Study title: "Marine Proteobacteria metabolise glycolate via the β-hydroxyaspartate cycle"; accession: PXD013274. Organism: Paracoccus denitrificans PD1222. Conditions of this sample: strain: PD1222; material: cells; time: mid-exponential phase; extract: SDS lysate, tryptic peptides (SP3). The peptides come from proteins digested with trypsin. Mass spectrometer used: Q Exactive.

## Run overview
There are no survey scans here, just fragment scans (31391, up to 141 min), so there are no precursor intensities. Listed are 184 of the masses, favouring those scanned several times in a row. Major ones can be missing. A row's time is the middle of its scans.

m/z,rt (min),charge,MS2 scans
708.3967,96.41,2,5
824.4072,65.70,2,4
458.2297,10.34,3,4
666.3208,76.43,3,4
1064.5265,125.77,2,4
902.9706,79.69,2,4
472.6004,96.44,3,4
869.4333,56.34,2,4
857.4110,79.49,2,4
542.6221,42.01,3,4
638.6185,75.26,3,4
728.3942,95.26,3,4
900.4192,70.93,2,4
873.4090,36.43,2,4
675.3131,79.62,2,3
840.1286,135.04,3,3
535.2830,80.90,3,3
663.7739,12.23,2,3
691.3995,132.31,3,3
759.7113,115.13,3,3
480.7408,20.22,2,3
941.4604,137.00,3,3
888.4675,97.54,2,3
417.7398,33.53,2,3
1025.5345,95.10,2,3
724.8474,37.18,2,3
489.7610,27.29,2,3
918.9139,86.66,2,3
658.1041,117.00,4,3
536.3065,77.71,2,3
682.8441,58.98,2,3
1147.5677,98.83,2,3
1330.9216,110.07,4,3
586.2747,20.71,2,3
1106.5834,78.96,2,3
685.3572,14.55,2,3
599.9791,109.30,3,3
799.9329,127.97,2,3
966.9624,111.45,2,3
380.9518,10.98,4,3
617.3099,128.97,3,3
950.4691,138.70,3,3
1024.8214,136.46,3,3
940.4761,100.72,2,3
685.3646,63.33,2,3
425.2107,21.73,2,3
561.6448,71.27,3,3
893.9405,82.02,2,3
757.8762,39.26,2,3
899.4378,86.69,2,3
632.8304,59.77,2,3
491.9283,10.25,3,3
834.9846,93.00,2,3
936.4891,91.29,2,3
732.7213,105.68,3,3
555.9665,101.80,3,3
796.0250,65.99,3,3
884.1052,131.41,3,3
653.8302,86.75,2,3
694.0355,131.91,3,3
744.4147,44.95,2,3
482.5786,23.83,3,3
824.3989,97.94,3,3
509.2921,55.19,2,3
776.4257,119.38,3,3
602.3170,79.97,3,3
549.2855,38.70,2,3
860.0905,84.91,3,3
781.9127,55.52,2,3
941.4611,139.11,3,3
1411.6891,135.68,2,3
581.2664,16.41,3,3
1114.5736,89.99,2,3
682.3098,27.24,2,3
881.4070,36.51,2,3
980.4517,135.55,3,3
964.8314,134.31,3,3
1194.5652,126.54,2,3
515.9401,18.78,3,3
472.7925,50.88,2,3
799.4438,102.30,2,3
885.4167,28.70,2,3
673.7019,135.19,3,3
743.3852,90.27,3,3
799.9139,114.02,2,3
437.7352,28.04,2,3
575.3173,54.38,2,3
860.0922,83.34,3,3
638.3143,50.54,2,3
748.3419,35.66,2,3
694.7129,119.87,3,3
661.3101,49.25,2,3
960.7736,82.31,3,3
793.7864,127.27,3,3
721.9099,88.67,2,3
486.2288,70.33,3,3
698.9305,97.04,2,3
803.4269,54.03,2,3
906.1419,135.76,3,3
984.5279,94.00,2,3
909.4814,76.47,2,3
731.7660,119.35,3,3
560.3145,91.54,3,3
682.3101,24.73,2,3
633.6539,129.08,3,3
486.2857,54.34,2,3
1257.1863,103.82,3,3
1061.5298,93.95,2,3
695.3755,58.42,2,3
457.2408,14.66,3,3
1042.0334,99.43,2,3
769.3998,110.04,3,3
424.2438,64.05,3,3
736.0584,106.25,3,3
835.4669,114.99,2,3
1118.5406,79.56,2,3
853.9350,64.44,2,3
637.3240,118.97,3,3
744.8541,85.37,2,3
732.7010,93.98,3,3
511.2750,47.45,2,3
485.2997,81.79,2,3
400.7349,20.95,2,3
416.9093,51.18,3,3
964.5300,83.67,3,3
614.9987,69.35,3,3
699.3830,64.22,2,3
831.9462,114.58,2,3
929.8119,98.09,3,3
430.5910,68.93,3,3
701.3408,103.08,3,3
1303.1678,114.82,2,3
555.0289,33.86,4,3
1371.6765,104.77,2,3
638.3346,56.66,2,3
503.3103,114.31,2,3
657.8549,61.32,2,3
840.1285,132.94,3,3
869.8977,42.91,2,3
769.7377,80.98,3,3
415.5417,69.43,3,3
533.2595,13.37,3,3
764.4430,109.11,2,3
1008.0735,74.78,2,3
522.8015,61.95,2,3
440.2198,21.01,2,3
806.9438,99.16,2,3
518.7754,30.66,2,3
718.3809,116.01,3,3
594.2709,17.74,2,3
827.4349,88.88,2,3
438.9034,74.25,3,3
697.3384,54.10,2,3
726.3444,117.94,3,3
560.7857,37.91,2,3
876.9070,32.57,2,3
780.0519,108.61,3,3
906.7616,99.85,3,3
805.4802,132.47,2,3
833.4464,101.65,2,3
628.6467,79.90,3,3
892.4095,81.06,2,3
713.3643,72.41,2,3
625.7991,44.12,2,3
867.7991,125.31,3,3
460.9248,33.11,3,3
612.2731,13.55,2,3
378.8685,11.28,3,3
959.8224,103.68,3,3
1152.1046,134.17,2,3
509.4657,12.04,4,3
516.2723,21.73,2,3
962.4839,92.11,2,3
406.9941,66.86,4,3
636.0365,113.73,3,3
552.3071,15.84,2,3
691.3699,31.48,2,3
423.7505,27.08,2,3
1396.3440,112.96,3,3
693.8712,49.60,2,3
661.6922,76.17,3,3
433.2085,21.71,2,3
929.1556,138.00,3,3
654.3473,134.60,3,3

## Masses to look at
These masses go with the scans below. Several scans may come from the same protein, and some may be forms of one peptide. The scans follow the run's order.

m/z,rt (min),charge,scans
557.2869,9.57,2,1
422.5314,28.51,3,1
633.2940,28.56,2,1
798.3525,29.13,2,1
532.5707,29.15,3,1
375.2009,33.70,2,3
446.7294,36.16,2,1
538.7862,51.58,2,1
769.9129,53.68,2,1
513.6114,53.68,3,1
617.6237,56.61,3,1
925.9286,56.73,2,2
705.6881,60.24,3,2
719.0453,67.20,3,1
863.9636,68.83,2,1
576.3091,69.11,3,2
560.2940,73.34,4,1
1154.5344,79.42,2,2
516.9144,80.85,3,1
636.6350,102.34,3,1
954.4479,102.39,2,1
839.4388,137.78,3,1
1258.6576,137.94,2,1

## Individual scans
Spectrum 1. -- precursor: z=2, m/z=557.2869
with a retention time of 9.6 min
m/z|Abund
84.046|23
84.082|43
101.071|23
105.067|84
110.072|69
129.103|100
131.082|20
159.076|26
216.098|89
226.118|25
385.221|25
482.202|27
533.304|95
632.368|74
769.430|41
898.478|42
Candidates:
  SQEHVTGTVR, 90%
Matched peaks: imm. E-H2O at 84.046; imm. Q at 101.071; imm. H at 110.072; int TG-CO at 131.082; int TG at 159.076; b2 at 216.098; y7²⁺ at 385.221; b4 at 482.202; y5 at 533.304; y6 at 632.368; y7 at 769.430; y8 at 898.478

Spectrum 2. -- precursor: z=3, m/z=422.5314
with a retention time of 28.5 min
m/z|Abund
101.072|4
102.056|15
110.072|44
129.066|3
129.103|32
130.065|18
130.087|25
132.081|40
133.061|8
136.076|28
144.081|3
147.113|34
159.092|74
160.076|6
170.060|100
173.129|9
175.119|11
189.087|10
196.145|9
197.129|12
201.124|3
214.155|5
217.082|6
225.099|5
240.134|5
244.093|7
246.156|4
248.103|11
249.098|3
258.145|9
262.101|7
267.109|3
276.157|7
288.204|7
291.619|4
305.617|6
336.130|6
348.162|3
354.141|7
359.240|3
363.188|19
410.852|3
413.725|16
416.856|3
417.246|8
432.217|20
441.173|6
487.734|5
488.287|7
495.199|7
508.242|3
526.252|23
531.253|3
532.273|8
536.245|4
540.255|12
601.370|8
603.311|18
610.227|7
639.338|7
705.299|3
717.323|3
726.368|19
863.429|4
Candidates:
  WSEHSLYSEK, 99%
Matched peaks: imm. E at 102.056; imm. H at 110.072; y1-H2O at 129.103; y1-NH3 at 130.087; imm. Y at 136.076; y1 at 147.113; imm. W at 159.092; int SL-CO at 173.129; int SE-CO at 189.087; int SL at 201.124; int SE at 217.082; int HS at 225.099; int EH-H2O at 249.098; y2-H2O at 258.145; int EH at 267.109; y2 at 276.157; int SEH-H2O at 336.130; int SEH at 354.141; y3 at 363.188; parent-NH3³⁺ at 416.856; y7²⁺ at 432.217; int SEHS at 441.173; y8-H2O²⁺ at 487.734; y4-H2O at 508.242; y4 at 526.252; y9-H2O²⁺ at 531.253; y9²⁺ at 540.255; y5 at 639.338; y6 at 726.368; y7 at 863.429

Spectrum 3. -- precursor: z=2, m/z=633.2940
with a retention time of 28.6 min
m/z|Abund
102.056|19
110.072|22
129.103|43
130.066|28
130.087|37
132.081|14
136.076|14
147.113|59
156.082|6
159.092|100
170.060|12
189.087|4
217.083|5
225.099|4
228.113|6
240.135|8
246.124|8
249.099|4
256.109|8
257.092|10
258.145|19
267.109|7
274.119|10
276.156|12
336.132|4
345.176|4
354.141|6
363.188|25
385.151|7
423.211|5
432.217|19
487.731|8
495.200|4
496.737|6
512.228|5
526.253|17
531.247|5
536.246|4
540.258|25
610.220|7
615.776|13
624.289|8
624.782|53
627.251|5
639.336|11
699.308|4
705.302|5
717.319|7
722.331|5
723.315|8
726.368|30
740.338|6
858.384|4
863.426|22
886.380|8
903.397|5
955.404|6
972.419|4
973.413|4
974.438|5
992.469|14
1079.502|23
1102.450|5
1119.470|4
The same neutral mass as scan 2, in a different charge state and at about the same time. Recurring here: scan 2's y2, y3, y4, y5, y6, y7, y7²⁺ and y9²⁺.
Candidates:
  WSEHSLYSEK, 99%
Matched peaks: imm. E at 102.056; imm. H at 110.072; y1-H2O at 129.103; y1-NH3 at 130.087; imm. Y at 136.076; y1 at 147.113; imm. W at 159.092; int SE-CO at 189.087; int SE at 217.083; int HS at 225.099; a2 at 246.124; int EH-H2O at 249.099; b2-H2O at 256.109; y2-H2O at 258.145; int EH at 267.109; b2 at 274.119; y2 at 276.156; int SEH-H2O at 336.132; y3-H2O at 345.176; int SEH at 354.141; y3 at 363.188; b3-H2O at 385.151; y7-H2O²⁺ at 423.211; y7²⁺ at 432.217; y8-H2O²⁺ at 487.731; y8²⁺ at 496.737; y4 at 526.253; y9-H2O²⁺ at 531.247; y9²⁺ at 540.258; parent-H2O²⁺ at 624.289; parent-NH3²⁺ at 624.782; b5 at 627.251; y5 at 639.336; b6-H2O at 722.331; y6 at 726.368; b6 at 740.338; y7 at 863.426; b7 at 903.397; b8-H2O at 972.419; y8 at 992.469; y9 at 1079.502; b9 at 1119.470

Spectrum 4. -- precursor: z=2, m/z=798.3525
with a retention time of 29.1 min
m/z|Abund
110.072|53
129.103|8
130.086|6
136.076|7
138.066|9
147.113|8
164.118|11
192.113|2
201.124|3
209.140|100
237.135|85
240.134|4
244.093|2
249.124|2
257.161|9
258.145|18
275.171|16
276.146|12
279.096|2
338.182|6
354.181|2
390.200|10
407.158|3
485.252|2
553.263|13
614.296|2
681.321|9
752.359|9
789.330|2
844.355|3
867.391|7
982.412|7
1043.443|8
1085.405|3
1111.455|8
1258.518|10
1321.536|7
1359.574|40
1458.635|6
Candidates:
  HVTFEDDAGAYDQK, 99%
Matched peaks: imm. H at 110.072; y1-H2O at 129.103; y1-NH3 at 130.086; imm. Y at 136.076; y1 at 147.113; int VT at 201.124; a2 at 209.140; b2 at 237.135; int DQ at 244.093; int TF at 249.124; y2-H2O at 257.161; y2-NH3 at 258.145; y2 at 275.171; int YD at 279.096; b3 at 338.182; y3 at 390.200; int YDQ at 407.158; b4 at 485.252; y4 at 553.263; b5 at 614.296; y6 at 681.321; y7 at 752.359; b7 at 844.355; y8 at 867.391; y9 at 982.412; b10 at 1043.443; y10 at 1111.455; y11 at 1258.518; b12 at 1321.536; y12 at 1359.574; y13 at 1458.635

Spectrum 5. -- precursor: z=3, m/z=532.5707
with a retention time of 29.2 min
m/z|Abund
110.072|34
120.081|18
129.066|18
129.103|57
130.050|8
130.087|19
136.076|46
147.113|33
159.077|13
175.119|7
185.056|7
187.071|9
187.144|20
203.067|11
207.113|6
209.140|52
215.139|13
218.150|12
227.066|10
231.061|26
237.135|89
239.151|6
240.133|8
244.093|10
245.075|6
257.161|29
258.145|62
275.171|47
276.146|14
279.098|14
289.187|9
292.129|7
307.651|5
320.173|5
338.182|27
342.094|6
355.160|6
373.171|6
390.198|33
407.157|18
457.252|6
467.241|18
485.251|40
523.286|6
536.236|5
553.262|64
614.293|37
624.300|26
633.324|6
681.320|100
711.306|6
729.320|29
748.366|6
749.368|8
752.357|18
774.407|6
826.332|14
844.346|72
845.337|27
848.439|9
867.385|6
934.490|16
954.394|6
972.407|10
Same neutral mass as scan 4, at another charge and at about the same time. Recurring here: scan 4's b7, y1, y2, y3, y4, y6, y7 and y8.
Candidates:
  HVTFEDDAGAYDQK, 99%
Matched peaks: imm. H at 110.072; imm. F at 120.081; int AG at 129.066; y1-H2O at 129.103; y1-NH3 at 130.087; imm. Y at 136.076; y1 at 147.113; int DA-CO at 159.077; int DA at 187.071; int DD-CO at 203.067; a2 at 209.140; int ED-H2O at 227.066; int DD at 231.061; b2 at 237.135; int DQ at 244.093; int ED at 245.075; y2-H2O at 257.161; y2-NH3 at 258.145; y2 at 275.171; int YD at 279.098; int GAY at 292.129; b5²⁺ at 307.651; b3-H2O at 320.173; b3 at 338.182; y3-NH3 at 373.171; y3 at 390.198; int YDQ at 407.157; b4-H2O at 467.241; b4 at 485.251; y4-NH3 at 536.236; y4 at 553.262; b5 at 614.293; y5 at 624.300; y6 at 681.320; b6-H2O at 711.306; b6 at 729.320; y7 at 752.357; b7-H2O at 826.332; b7 at 844.346; y8 at 867.385; b9-H2O at 954.394; b9 at 972.407

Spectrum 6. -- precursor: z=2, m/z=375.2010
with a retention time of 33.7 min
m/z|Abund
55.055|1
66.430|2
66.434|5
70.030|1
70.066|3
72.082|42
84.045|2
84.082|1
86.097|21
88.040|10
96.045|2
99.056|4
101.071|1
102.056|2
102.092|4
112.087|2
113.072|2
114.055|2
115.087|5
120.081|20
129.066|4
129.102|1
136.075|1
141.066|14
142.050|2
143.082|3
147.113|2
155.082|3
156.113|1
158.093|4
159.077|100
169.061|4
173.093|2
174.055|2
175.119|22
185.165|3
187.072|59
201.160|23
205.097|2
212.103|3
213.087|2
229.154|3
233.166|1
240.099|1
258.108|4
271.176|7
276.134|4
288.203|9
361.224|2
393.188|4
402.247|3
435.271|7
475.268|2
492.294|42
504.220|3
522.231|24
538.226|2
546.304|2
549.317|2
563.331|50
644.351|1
Candidates:
  DAAGFIR, 99%
Matched peaks: imm. L/I at 86.097; a1 at 88.040; int AG-CO at 101.071; imm. R-NH3 at 112.087; int AA-CO at 115.087; imm. F at 120.081; int AG at 129.066; int AA at 143.082; y1-NH3 at 158.093; a2 at 159.077; b2-H2O at 169.061; y1 at 175.119; b2 at 187.072; int GF at 205.097; b3-H2O at 240.099; b3 at 258.108; y2-NH3 at 271.176; int AGF at 276.134; y2 at 288.203; y3 at 435.271; y4-NH3 at 475.268; y4 at 492.294; y5-NH3 at 546.304; y5 at 563.331

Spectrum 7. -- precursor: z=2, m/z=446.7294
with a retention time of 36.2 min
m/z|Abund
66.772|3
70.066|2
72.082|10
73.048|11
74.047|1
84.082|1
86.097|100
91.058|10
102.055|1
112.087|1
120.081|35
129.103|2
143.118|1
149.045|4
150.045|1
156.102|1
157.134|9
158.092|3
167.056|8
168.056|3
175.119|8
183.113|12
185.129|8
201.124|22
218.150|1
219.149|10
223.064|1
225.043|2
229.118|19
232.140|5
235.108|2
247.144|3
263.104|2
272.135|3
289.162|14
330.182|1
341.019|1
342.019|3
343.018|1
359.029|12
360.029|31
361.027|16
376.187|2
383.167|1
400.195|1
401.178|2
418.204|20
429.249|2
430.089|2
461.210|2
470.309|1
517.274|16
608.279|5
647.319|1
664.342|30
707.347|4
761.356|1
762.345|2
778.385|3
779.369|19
Candidates:
  LDFVENR, 99%
Matched peaks: imm. V at 72.082; imm. L/I at 86.097; imm. E at 102.055; imm. R-NH3 at 112.087; imm. F at 120.081; y1-NH3 at 158.092; y1 at 175.119; a2 at 201.124; int FV-CO at 219.149; b2 at 229.118; int DF-CO at 235.108; int FV at 247.144; int DF at 263.104; y2-NH3 at 272.135; y2 at 289.162; b3 at 376.187; y3-H2O at 400.195; y3-NH3 at 401.178; y3 at 418.204; y4 at 517.274; y5-NH3 at 647.319; y5 at 664.342; y6-H2O at 761.356; y6-NH3 at 762.345; y6 at 779.369
Probable co-eluting peptide: IAVFNDGR/2 at m/z 446.24, with b2 at 185.129; y2 at 232.140; y4 at 461.210; y5 at 608.279; y6 at 707.347; y7 at 778.385

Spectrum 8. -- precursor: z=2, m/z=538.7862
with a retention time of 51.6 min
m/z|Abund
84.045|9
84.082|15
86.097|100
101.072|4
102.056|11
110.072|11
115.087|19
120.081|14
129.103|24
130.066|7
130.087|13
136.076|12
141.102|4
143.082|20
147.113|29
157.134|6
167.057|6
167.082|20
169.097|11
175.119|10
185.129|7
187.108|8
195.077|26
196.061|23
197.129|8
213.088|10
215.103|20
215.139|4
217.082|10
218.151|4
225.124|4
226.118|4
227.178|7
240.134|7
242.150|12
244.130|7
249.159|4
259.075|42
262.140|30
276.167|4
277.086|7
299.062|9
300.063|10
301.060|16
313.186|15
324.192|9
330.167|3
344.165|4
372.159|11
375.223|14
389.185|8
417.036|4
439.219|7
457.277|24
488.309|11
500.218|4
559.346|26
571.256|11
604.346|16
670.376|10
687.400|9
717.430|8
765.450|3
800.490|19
Candidates:
  EM(+15.99)LQALIDK, 99%
Matched peaks: imm. E-H2O at 84.045; imm. K-NH3 at 84.082; imm. L/I at 86.097; imm. Q at 101.072; a1 at 102.056; y1-H2O at 129.103; y1-NH3 at 130.087; y1 at 147.113; int AL-CO at 157.134; int AL at 185.129; b2-CH4SO at 213.088; int LI at 227.178; int LQ at 242.150; y2-H2O at 244.130; b2-H2O at 259.075; y2 at 262.140; b2 at 277.086; int LQA at 313.186; b3-H2O at 372.159; y3 at 375.223; int M(+15.99)LQ at 389.185; y4 at 488.309; b4-H2O at 500.218; y5 at 559.346; b5-H2O at 571.256; y6-NH3 at 670.376; y6 at 687.400; y7 at 800.490

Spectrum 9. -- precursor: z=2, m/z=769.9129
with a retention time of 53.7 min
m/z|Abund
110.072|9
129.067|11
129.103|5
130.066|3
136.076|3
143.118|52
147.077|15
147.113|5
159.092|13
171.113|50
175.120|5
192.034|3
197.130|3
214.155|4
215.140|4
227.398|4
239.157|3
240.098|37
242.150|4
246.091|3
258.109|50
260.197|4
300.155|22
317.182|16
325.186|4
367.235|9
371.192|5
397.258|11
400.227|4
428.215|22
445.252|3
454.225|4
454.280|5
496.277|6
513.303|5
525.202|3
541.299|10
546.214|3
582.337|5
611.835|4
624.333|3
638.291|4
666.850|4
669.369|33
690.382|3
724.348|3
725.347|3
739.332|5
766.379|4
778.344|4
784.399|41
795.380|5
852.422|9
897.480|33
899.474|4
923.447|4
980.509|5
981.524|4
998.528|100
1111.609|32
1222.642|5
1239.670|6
Candidates:
  GIEQITLDSGAGHLK, 99%
Matched peaks: imm. H at 110.072; int GA at 129.067; y1-H2O at 129.103; a2 at 143.118; y1 at 147.113; b2 at 171.113; int IT-H2O at 197.130; int QI-CO at 214.155; int IT at 215.140; int EQ-H2O at 240.098; int QI at 242.150; int EQ at 258.109; y2 at 260.197; b3 at 300.155; int IEQ at 371.192; y3 at 397.258; b4 at 428.215; y4 at 454.280; a5 at 513.303; b5 at 541.299; y6 at 582.337; b6-H2O at 624.333; y7 at 669.369; y8-H2O at 766.379; y8 at 784.399; y9 at 897.480; y10-H2O at 980.509; y10 at 998.528; y11 at 1111.609; y12-NH3 at 1222.642; y12 at 1239.670

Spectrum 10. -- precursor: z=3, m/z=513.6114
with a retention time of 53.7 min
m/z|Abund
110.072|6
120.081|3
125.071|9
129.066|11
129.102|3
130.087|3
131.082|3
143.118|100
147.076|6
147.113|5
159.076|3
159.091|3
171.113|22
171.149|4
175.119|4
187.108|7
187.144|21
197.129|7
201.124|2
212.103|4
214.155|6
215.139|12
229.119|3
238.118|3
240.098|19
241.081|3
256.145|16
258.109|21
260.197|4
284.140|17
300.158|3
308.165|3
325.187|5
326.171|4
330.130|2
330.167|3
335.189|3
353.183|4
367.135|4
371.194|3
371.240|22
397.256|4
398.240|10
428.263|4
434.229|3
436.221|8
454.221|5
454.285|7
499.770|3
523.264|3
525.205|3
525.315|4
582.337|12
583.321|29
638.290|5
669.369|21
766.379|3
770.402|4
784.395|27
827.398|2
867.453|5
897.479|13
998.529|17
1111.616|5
The same neutral mass as scan 9, in a different charge state and at about the same time. The peaks in common include that scan's y2, y3, y6, y7, y8, y9, y10 and y11.
Candidates:
  GIEQITLDSGAGHLK, 99%
Matched peaks: imm. H at 110.072; int GA at 129.066; y1-H2O at 129.102; y1-NH3 at 130.087; a2 at 143.118; y1 at 147.113; b2 at 171.113; int IT-CO at 187.144; int IT-H2O at 197.129; int LD-CO at 201.124; int IT at 215.139; int LD at 229.119; int EQ-H2O at 240.098; int EQ at 258.109; y2 at 260.197; b3 at 300.158; int TLD at 330.167; y7²⁺ at 335.189; int IEQ-H2O at 353.183; int IEQ at 371.194; y3 at 397.256; y10²⁺ at 499.770; y5 at 525.315; y6 at 582.337; y7 at 669.369; y8-H2O at 766.379; y8 at 784.395; y9 at 897.479; y10 at 998.529; y11 at 1111.616

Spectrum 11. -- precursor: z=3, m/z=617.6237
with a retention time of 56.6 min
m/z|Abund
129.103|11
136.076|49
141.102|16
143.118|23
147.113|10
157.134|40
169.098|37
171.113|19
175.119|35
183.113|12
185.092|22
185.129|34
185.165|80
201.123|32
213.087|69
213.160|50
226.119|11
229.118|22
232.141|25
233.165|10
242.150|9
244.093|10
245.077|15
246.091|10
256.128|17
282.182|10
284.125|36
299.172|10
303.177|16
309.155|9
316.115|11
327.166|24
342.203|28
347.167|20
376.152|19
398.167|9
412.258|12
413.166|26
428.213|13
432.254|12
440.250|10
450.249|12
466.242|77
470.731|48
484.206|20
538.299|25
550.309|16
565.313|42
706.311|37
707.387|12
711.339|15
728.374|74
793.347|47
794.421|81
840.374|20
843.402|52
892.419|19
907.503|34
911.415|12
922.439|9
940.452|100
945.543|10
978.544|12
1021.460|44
Candidates:
  ALENPADEAPDYVYQR, 99%
Matched peaks: imm. Y at 136.076; a2 at 157.134; y1 at 175.119; b2 at 185.129; int PAD at 284.125; y2 at 303.177; int ADE at 316.115; int PDY at 376.152; int NPAD at 398.167; int PADE at 413.166; b4 at 428.213; y3 at 466.242; y7²⁺ at 470.731; int PADEA at 484.206; y4 at 565.313; b7 at 711.339; y5 at 728.374; b8 at 840.374; y6 at 843.402; b9 at 911.415; y7-H2O at 922.439; y7 at 940.452

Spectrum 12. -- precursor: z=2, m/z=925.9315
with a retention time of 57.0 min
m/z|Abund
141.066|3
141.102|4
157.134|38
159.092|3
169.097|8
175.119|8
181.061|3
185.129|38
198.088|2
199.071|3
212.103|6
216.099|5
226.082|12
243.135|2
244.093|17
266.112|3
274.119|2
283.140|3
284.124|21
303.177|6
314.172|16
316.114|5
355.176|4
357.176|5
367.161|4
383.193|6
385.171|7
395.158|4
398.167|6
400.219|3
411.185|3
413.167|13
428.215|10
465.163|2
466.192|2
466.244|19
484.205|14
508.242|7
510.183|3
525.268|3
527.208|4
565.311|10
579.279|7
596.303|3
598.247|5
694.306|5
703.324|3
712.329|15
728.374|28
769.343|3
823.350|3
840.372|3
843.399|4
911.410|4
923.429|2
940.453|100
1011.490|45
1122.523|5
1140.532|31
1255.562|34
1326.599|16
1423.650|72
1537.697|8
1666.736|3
Same neutral mass as scan 11, in a different charge state and at about the same time. The peaks in common include scan 11's b9, y1, y2, y3, y4, y5, y6 and y7.
Candidates:
  ALENPADEAPDYVYQR, 99%
Matched peaks: int PA-CO at 141.102; a2 at 157.134; int PA at 169.097; y1 at 175.119; b2 at 185.129; int NP at 212.103; int EN-CO at 216.099; int EN-H2O at 226.082; int LE at 243.135; int EN at 244.093; int NPA at 283.140; int PAD at 284.124; y2 at 303.177; b3 at 314.172; int ADE at 316.114; int LEN at 357.176; int NPAD at 398.167; a4 at 400.219; b4-NH3 at 411.185; int PADE at 413.167; b4 at 428.215; y3 at 466.244; int PADEA at 484.205; b5-NH3 at 508.242; b5 at 525.268; y4 at 565.311; b6-NH3 at 579.279; b6 at 596.303; b7-NH3 at 694.306; y12-H2O²⁺ at 703.324; y12²⁺ at 712.329; y5 at 728.374; y13²⁺ at 769.343; b8-NH3 at 823.350; b8 at 840.372; y6 at 843.399; b9 at 911.410; y7-NH3 at 923.429; y7 at 940.453; y8 at 1011.490; y9-H2O at 1122.523; y9 at 1140.532; y10 at 1255.562; y11 at 1326.599; y12 at 1423.650; y13 at 1537.697; y14 at 1666.736

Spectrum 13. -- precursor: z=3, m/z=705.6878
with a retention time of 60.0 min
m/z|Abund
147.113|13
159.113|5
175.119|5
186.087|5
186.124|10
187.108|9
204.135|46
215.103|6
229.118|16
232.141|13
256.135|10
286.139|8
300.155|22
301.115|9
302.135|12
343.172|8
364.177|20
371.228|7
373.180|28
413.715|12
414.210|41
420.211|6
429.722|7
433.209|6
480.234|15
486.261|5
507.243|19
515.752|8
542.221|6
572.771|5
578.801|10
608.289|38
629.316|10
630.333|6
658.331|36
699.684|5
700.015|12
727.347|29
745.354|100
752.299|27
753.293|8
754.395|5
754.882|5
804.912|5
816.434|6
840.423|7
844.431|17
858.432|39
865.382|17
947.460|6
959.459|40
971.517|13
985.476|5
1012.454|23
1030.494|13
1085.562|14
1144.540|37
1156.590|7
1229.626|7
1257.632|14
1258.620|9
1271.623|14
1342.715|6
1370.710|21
Candidates:
  RGEAPFSVDANLLHTSSEGK, 99%
Matched peaks: y1 at 147.113; int AN at 186.087; y2-H2O at 186.124; y2-NH3 at 187.108; y2 at 204.135; int VD at 215.103; b5²⁺ at 256.135; int VDA at 286.139; int DAN at 301.115; int SVD at 302.135; b3 at 343.172; b7-H2O²⁺ at 364.177; b8-H2O²⁺ at 413.715; b4 at 414.210; y4 at 420.211; y8²⁺ at 429.722; b9²⁺ at 480.234; y9²⁺ at 486.261; y5 at 507.243; b10²⁺ at 515.752; b11²⁺ at 572.771; y11²⁺ at 578.801; y6 at 608.289; b12²⁺ at 629.316; a6 at 630.333; b6 at 658.331; parent-H2O³⁺ at 699.684; parent-NH3³⁺ at 700.015; b7-H2O at 727.347; b15²⁺ at 804.912; a8 at 816.434; y8-H2O at 840.423; b8 at 844.431; y8 at 858.432; b18-H2O²⁺ at 947.460; b9 at 959.459; y9 at 971.517; b10 at 1030.494; y10 at 1085.562; b11 at 1144.540; y11 at 1156.590; a12 at 1229.626; b12 at 1257.632; y12 at 1271.623; a13 at 1342.715; b13 at 1370.710

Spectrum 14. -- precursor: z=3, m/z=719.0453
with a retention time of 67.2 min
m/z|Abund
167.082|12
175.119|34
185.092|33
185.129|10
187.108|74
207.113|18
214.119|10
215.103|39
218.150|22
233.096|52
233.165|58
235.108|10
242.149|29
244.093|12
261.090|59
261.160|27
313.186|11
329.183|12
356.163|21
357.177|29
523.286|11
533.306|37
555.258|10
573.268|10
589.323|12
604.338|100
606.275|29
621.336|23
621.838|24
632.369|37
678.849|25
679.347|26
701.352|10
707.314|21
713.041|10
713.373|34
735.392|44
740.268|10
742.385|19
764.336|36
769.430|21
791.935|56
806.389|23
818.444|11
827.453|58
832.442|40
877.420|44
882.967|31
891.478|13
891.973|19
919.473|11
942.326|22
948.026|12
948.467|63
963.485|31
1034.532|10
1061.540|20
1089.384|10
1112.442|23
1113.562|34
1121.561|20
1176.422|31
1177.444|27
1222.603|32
Relative to scan 1, the neutral mass is about 1041.55 Da heavier. The peaks in common include scan 1's y5, y6 and y7.
Candidates:
  EMLQALIDKSQEHVTGTVR, 99%
Matched peaks: y1 at 175.119; a2 at 233.096; b2 at 261.090; int LQA at 313.186; b3-H2O at 356.163; y5 at 533.306; b5-H2O at 555.258; b5 at 573.268; y11²⁺ at 621.336; y11²⁺ iso1 at 621.838; y6 at 632.369; y12²⁺ at 678.849; y12²⁺ iso1 at 679.347; parent-H2O³⁺ at 713.041; parent-NH3³⁺ at 713.373; y13²⁺ at 735.392; y7 at 769.430; y14²⁺ at 791.935; y15-H2O²⁺ at 818.444; y15²⁺ at 827.453; y16-NH3²⁺ at 882.967; y16²⁺ at 891.478; y16²⁺ iso1 at 891.973; y17²⁺ at 948.026; y10 at 1113.562

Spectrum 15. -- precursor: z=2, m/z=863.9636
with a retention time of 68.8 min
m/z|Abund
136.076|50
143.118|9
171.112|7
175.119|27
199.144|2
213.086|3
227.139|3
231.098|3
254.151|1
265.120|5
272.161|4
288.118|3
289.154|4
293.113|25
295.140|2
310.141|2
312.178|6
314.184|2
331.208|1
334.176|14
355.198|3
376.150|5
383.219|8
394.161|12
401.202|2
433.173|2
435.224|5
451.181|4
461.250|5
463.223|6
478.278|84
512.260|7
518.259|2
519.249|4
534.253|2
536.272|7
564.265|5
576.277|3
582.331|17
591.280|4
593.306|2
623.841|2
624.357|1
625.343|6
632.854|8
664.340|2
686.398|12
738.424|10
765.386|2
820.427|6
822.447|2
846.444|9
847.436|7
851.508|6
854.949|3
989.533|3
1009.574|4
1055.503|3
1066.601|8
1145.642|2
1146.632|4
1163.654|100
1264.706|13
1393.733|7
Candidates:
  GIYETPGGTILLEAHR, 99%
Matched peaks: imm. Y at 136.076; a2 at 143.118; b2 at 171.112; y1 at 175.119; int ET-H2O at 213.086; int ET at 231.098; int GTI-H2O at 254.151; int YE-CO at 265.120; int GTI at 272.161; int YE at 293.113; y2 at 312.178; b3 at 334.176; int YET-H2O at 376.150; y3 at 383.219; int YET at 394.161; a4 at 435.224; b4 at 463.223; y4 at 512.260; a5 at 536.272; b5 at 564.265; y11²⁺ at 582.331; y12-H2O²⁺ at 623.841; y5 at 625.343; y12²⁺ at 632.854; y6 at 738.424; y7 at 851.508; parent-H2O²⁺ at 854.949; y9 at 1009.574; y10 at 1066.601; y11-H2O at 1145.642; y11-NH3 at 1146.632; y11 at 1163.654; y12 at 1264.706; y13 at 1393.733

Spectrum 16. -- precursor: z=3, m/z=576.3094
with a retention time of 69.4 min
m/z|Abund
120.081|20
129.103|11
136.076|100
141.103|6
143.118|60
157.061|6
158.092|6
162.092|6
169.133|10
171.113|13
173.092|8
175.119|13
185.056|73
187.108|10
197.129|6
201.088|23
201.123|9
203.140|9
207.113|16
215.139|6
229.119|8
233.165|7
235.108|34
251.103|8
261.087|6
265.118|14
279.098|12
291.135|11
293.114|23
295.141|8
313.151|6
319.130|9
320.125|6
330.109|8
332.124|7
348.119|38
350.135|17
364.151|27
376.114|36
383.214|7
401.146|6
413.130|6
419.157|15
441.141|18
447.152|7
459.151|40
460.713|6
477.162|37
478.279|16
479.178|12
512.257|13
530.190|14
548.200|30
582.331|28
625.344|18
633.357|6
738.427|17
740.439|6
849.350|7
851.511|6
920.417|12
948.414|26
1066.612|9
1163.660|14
The same neutral mass as scan 15, at another charge. Recurring here: scan 15's y3, y4, y5, y6, y7, y10, y11 and y11²⁺.
Candidates:
  GIYETPGGTILLEAHR, 99%
Matched peaks: imm. Y at 136.076; a2 at 143.118; y1-NH3 at 158.092; b2 at 171.113; y1 at 175.119; int TPGG at 313.151; y3 at 383.214; y4 at 512.257; y11²⁺ at 582.331; y5 at 625.344; y6 at 738.427; y7 at 851.511; y10 at 1066.612; y11 at 1163.660

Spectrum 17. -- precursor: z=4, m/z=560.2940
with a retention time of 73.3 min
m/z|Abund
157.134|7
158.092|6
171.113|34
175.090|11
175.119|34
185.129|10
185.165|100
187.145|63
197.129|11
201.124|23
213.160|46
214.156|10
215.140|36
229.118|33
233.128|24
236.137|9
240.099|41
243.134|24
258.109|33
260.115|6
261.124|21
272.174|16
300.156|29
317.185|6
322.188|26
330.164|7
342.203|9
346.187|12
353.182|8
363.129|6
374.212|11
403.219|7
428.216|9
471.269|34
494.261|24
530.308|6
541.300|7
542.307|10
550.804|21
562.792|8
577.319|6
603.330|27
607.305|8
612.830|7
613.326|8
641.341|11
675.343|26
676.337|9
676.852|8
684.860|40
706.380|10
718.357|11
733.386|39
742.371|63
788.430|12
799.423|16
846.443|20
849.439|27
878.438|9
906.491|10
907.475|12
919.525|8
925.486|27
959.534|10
Relative to scan 10, this peptide measures about 699.33 Da heavier. The peaks in common include scan 10's b2 and b3. Moved by the same mass, divided by the ion's charge: that scan's y1 to 846.443 (y7 here), y2 to 959.534 (y8 here), y7²⁺ to 684.860 (y13²⁺ here), y10²⁺ to 849.439 (y16²⁺ here).
Candidates:
  GIEQITLDSGAGHLKDSIMPR, 99%
Matched peaks: y1-NH3 at 158.092; b2 at 171.113; y1 at 175.119; y2 at 272.174; b3 at 300.156; int TLD at 330.164; b4 at 428.216; y8-H2O²⁺ at 471.269; b5 at 541.300; y10²⁺ at 577.319; y5 at 603.330; y11²⁺ at 612.830; y11²⁺ iso1 at 613.326; y12²⁺ at 641.341; y13-NH3²⁺ at 676.337; y13²⁺ at 684.860; y6 at 718.357; y14²⁺ at 742.371; y7 at 846.443; y16²⁺ at 849.439; y8 at 959.534

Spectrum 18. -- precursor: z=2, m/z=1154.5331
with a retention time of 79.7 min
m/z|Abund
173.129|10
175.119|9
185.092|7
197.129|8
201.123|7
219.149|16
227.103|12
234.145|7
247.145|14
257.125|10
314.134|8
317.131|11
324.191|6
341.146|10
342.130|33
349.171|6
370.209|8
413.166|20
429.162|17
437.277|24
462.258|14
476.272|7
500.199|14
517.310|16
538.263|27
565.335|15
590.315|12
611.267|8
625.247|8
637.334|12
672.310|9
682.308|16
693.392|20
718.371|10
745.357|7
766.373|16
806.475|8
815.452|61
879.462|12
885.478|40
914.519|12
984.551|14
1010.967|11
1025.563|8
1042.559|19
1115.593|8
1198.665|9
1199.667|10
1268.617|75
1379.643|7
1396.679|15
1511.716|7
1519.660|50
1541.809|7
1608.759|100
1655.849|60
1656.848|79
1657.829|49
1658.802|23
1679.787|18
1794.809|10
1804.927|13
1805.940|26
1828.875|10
Candidates:
  TVSPEDAPDQPEYIEVSFER, 99%
Matched peaks: a2 at 173.129; y1 at 175.119; b2 at 201.123; int SPE at 314.134; int PDQ at 341.146; int PED at 342.130; int PEDA at 413.166; int SPED at 429.162; y4 at 538.263; b6-H2O at 611.267; int PEDAPD at 625.247; y5 at 637.334; b7-H2O at 682.308; y6 at 766.373; y7 at 879.462; y17²⁺ at 1010.967; y10 at 1268.617; y11-NH3 at 1379.643; y11 at 1396.679; y12 at 1511.716; y13 at 1608.759; y14 at 1679.787; y15 at 1794.809

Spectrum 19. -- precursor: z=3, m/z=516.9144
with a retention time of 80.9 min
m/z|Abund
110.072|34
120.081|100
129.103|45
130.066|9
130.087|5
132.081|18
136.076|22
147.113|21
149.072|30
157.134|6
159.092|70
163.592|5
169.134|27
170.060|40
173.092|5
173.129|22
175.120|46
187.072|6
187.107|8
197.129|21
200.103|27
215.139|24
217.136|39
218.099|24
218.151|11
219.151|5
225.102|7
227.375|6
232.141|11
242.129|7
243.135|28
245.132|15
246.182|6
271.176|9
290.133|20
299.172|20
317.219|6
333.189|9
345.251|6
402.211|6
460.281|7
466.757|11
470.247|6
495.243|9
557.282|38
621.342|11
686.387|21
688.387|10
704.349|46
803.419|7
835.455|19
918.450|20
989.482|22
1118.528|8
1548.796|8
Candidates:
  WMLEADVFSHTGR, 99%
Matched peaks: imm. H at 110.072; imm. F at 120.081; imm. W at 159.092; y1 at 175.120; int AD at 187.072; int LE-CO at 215.139; int ML-CO at 217.136; y2 at 232.141; int LE at 243.135; int ML at 245.132; a2 at 290.133; y3 at 333.189; y7²⁺ at 402.211; y4 at 470.247; y9²⁺ at 495.243; y5 at 557.282; y6 at 704.349; y7 at 803.419; y8 at 918.450; y9 at 989.482; y10 at 1118.528

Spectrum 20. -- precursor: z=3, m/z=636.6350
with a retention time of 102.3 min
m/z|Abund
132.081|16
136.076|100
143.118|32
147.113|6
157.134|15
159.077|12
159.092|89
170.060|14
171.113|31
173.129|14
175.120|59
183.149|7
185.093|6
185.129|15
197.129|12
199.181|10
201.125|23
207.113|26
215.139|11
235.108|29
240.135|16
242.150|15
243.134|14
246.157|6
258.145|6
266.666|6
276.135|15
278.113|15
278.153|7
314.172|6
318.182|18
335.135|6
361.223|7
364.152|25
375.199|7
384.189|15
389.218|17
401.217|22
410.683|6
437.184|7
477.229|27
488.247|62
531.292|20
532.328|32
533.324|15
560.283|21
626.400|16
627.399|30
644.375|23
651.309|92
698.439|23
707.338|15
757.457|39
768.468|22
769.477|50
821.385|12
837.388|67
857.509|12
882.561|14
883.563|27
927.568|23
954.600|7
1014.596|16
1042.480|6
Candidates:
  YAELIYNGFWYSPER, 99%
Matched peaks: imm. Y at 136.076; imm. W at 159.092; y1 at 175.120; int SP at 185.093; a2 at 207.113; int EL-CO at 215.139; b2 at 235.108; int EL at 243.134; int YN at 278.113; int AEL at 314.172; int YNG at 335.135; b3 at 364.152; y3-NH3 at 384.189; y3 at 401.217; y6-NH3²⁺ at 410.683; int WYS at 437.184; b4 at 477.229; y4 at 488.247; y5 at 651.309; y11-H2O²⁺ at 707.338; y6 at 837.388
Probable co-eluting peptide: GSLSGILIDIAGR/2 at m/z 636.37, with b3 at 258.145; y5 at 531.292; y6 at 644.375; y7 at 757.457; y9 at 927.568; y10 at 1014.596

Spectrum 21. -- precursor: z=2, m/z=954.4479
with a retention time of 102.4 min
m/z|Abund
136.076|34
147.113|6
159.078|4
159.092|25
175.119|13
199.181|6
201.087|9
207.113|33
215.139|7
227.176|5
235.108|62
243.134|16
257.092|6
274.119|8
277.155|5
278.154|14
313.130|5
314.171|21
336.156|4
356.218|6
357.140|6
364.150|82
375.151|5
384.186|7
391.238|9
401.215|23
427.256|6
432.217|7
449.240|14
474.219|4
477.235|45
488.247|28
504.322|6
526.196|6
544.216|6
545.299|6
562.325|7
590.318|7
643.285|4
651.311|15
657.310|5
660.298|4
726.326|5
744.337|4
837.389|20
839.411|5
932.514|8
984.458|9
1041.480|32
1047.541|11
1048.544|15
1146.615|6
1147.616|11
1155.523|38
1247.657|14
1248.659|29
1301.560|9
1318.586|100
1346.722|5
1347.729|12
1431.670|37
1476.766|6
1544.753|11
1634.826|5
Same neutral mass as scan 20, at another charge and at about the same time. The peaks in common include scan 20's b2, b3, b4, y1, y3, y4, y5 and y6.
Candidates:
  YAELIYNGFWYSPER, 99%
Matched peaks: imm. Y at 136.076; imm. W at 159.092; y1 at 175.119; int LI-CO at 199.181; int AE at 201.087; a2 at 207.113; int EL-CO at 215.139; int LI at 227.176; b2 at 235.108; int EL at 243.134; int IY at 277.155; int AEL at 314.171; a3 at 336.156; int ELI at 356.218; b3 at 364.150; y3-NH3 at 384.186; y3 at 401.215; int AELI at 427.256; a4 at 449.240; b4 at 477.235; y4 at 488.247; a5 at 562.325; b5 at 590.318; y5 at 651.311; y6 at 837.389; y7 at 984.458; y8 at 1041.480; y9 at 1155.523; y10-NH3 at 1301.560; y10 at 1318.586; y11 at 1431.670; y12 at 1544.753
Probable co-eluting peptide: WSGTEVTVDGEELLIMK/2 at m/z 953.98, with y1 at 147.113; b2 at 274.119; y2 at 278.154; y3 at 391.238; y4 at 504.322; b6 at 660.298; y8 at 932.514; y9 at 1047.541; y10 at 1146.615; y11 at 1247.657; y12 at 1346.722

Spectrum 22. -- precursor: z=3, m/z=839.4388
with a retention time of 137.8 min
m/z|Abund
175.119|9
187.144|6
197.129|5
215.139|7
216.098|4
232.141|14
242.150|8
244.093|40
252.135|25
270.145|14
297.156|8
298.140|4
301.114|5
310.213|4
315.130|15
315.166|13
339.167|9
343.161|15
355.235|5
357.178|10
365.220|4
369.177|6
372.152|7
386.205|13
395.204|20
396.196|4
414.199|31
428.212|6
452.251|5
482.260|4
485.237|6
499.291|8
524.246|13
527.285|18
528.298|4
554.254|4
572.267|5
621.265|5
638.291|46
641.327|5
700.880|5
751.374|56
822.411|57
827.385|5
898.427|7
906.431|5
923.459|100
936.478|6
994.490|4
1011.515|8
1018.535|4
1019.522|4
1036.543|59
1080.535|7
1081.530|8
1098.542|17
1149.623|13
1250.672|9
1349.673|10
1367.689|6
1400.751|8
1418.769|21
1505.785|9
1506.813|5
Candidates:
  GDAVAINGEALSPATILTALNEYGR, 99%
Matched peaks: y1 at 175.119; int TI-CO at 187.144; int TI-H2O at 197.129; int TI at 215.139; a3 at 216.098; y2 at 232.141; int AVA at 242.150; b3 at 244.093; int PAT-H2O at 252.135; int PAT at 270.145; int NGE at 301.114; a4 at 315.166; int LNE-H2O at 339.167; b4 at 343.161; int AVAI at 355.235; int LNE at 357.178; int NGEA at 372.152; a5 at 386.205; y3 at 395.204; b5 at 414.199; int ALNE at 428.212; a6 at 499.291; y4 at 524.246; b6 at 527.285; y5-NH3 at 621.265; y5 at 638.291; b7 at 641.327; y13-H2O²⁺ at 700.880; y6 at 751.374; y7 at 822.411; b9 at 827.385; b10 at 898.427; y8-NH3 at 906.431; y8 at 923.459; b11-NH3 at 994.490; b11 at 1011.515; y9-H2O at 1018.535; y9-NH3 at 1019.522; y9 at 1036.543; b12-H2O at 1080.535; b12-H2O iso1 at 1081.530; b12 at 1098.542; y10 at 1149.623; y11 at 1250.672; b15-H2O at 1349.673; b15 at 1367.689; y13-H2O at 1400.751; y13 at 1418.769; y14 at 1505.785

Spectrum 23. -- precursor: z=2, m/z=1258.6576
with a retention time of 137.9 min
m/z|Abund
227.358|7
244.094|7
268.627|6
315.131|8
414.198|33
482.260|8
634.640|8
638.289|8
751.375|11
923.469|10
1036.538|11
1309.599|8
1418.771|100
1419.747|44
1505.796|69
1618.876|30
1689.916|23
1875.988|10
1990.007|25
Same neutral mass as scan 22, in a different charge state and at about the same time. The peaks in common include that scan's b3, b5, y5, y6, y8, y9, y13 and y14.
Candidates:
  GDAVAINGEALSPATILTALNEYGR, 99%
Matched peaks: b3 at 244.094; b5 at 414.198; y5 at 638.289; y6 at 751.375; y8 at 923.469; y9 at 1036.538; y13 at 1418.771; y14 at 1505.796; y15 at 1618.876; y16 at 1689.916; y18 at 1875.988; y19 at 1990.007

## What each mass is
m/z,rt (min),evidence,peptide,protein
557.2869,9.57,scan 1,SQEHVTGTVR,argG
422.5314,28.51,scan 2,WSEHSLYSEK,argG
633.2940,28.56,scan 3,WSEHSLYSEK,argG
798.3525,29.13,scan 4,HVTFEDDAGAYDQK,argG
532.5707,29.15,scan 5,HVTFEDDAGAYDQK,argG
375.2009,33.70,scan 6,DAAGFIR,argG
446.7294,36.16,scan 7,LDFVENR,argG
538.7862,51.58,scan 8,EM(+15.99)LQALIDK,argG
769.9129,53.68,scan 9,GIEQITLDSGAGHLK,argG
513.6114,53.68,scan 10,GIEQITLDSGAGHLK,argG
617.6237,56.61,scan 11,ALENPADEAPDYVYQR,argG
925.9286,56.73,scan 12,ALENPADEAPDYVYQR,argG
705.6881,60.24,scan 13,RGEAPFSVDANLLHTSSEGK,argG
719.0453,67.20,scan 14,EMLQALIDKSQEHVTGTVR,argG
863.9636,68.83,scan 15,GIYETPGGTILLEAHR,argG
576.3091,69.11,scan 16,GIYETPGGTILLEAHR,argG
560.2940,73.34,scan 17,GIEQITLDSGAGHLKDSIMPR,argG
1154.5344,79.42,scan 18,TVSPEDAPDQPEYIEVSFER,argG
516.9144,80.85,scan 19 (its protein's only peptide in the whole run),WMLEADVFSHTGR,Allergen V5/Tpx-1 family protein (A1B2Z8) (rests on one peptide)
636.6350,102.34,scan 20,YAELIYNGFWYSPER,argG
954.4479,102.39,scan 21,YAELIYNGFWYSPER,argG
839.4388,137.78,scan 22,GDAVAINGEALSPATILTALNEYGR,argG
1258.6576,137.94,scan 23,GDAVAINGEALSPATILTALNEYGR,argG

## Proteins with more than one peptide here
- Scans 1, 2, 3, 4, 5, 6, 7, 8, 9, 10, 11, 12, 13, 14, 15, 16, 17, 18, 20, 21, 22 and 23: 15 peptides of Argininosuccinate synthase (argG, A1AZB7). These scans cover residues 176-256, 263-269, 277-347 and 361-391 of its 408 residues.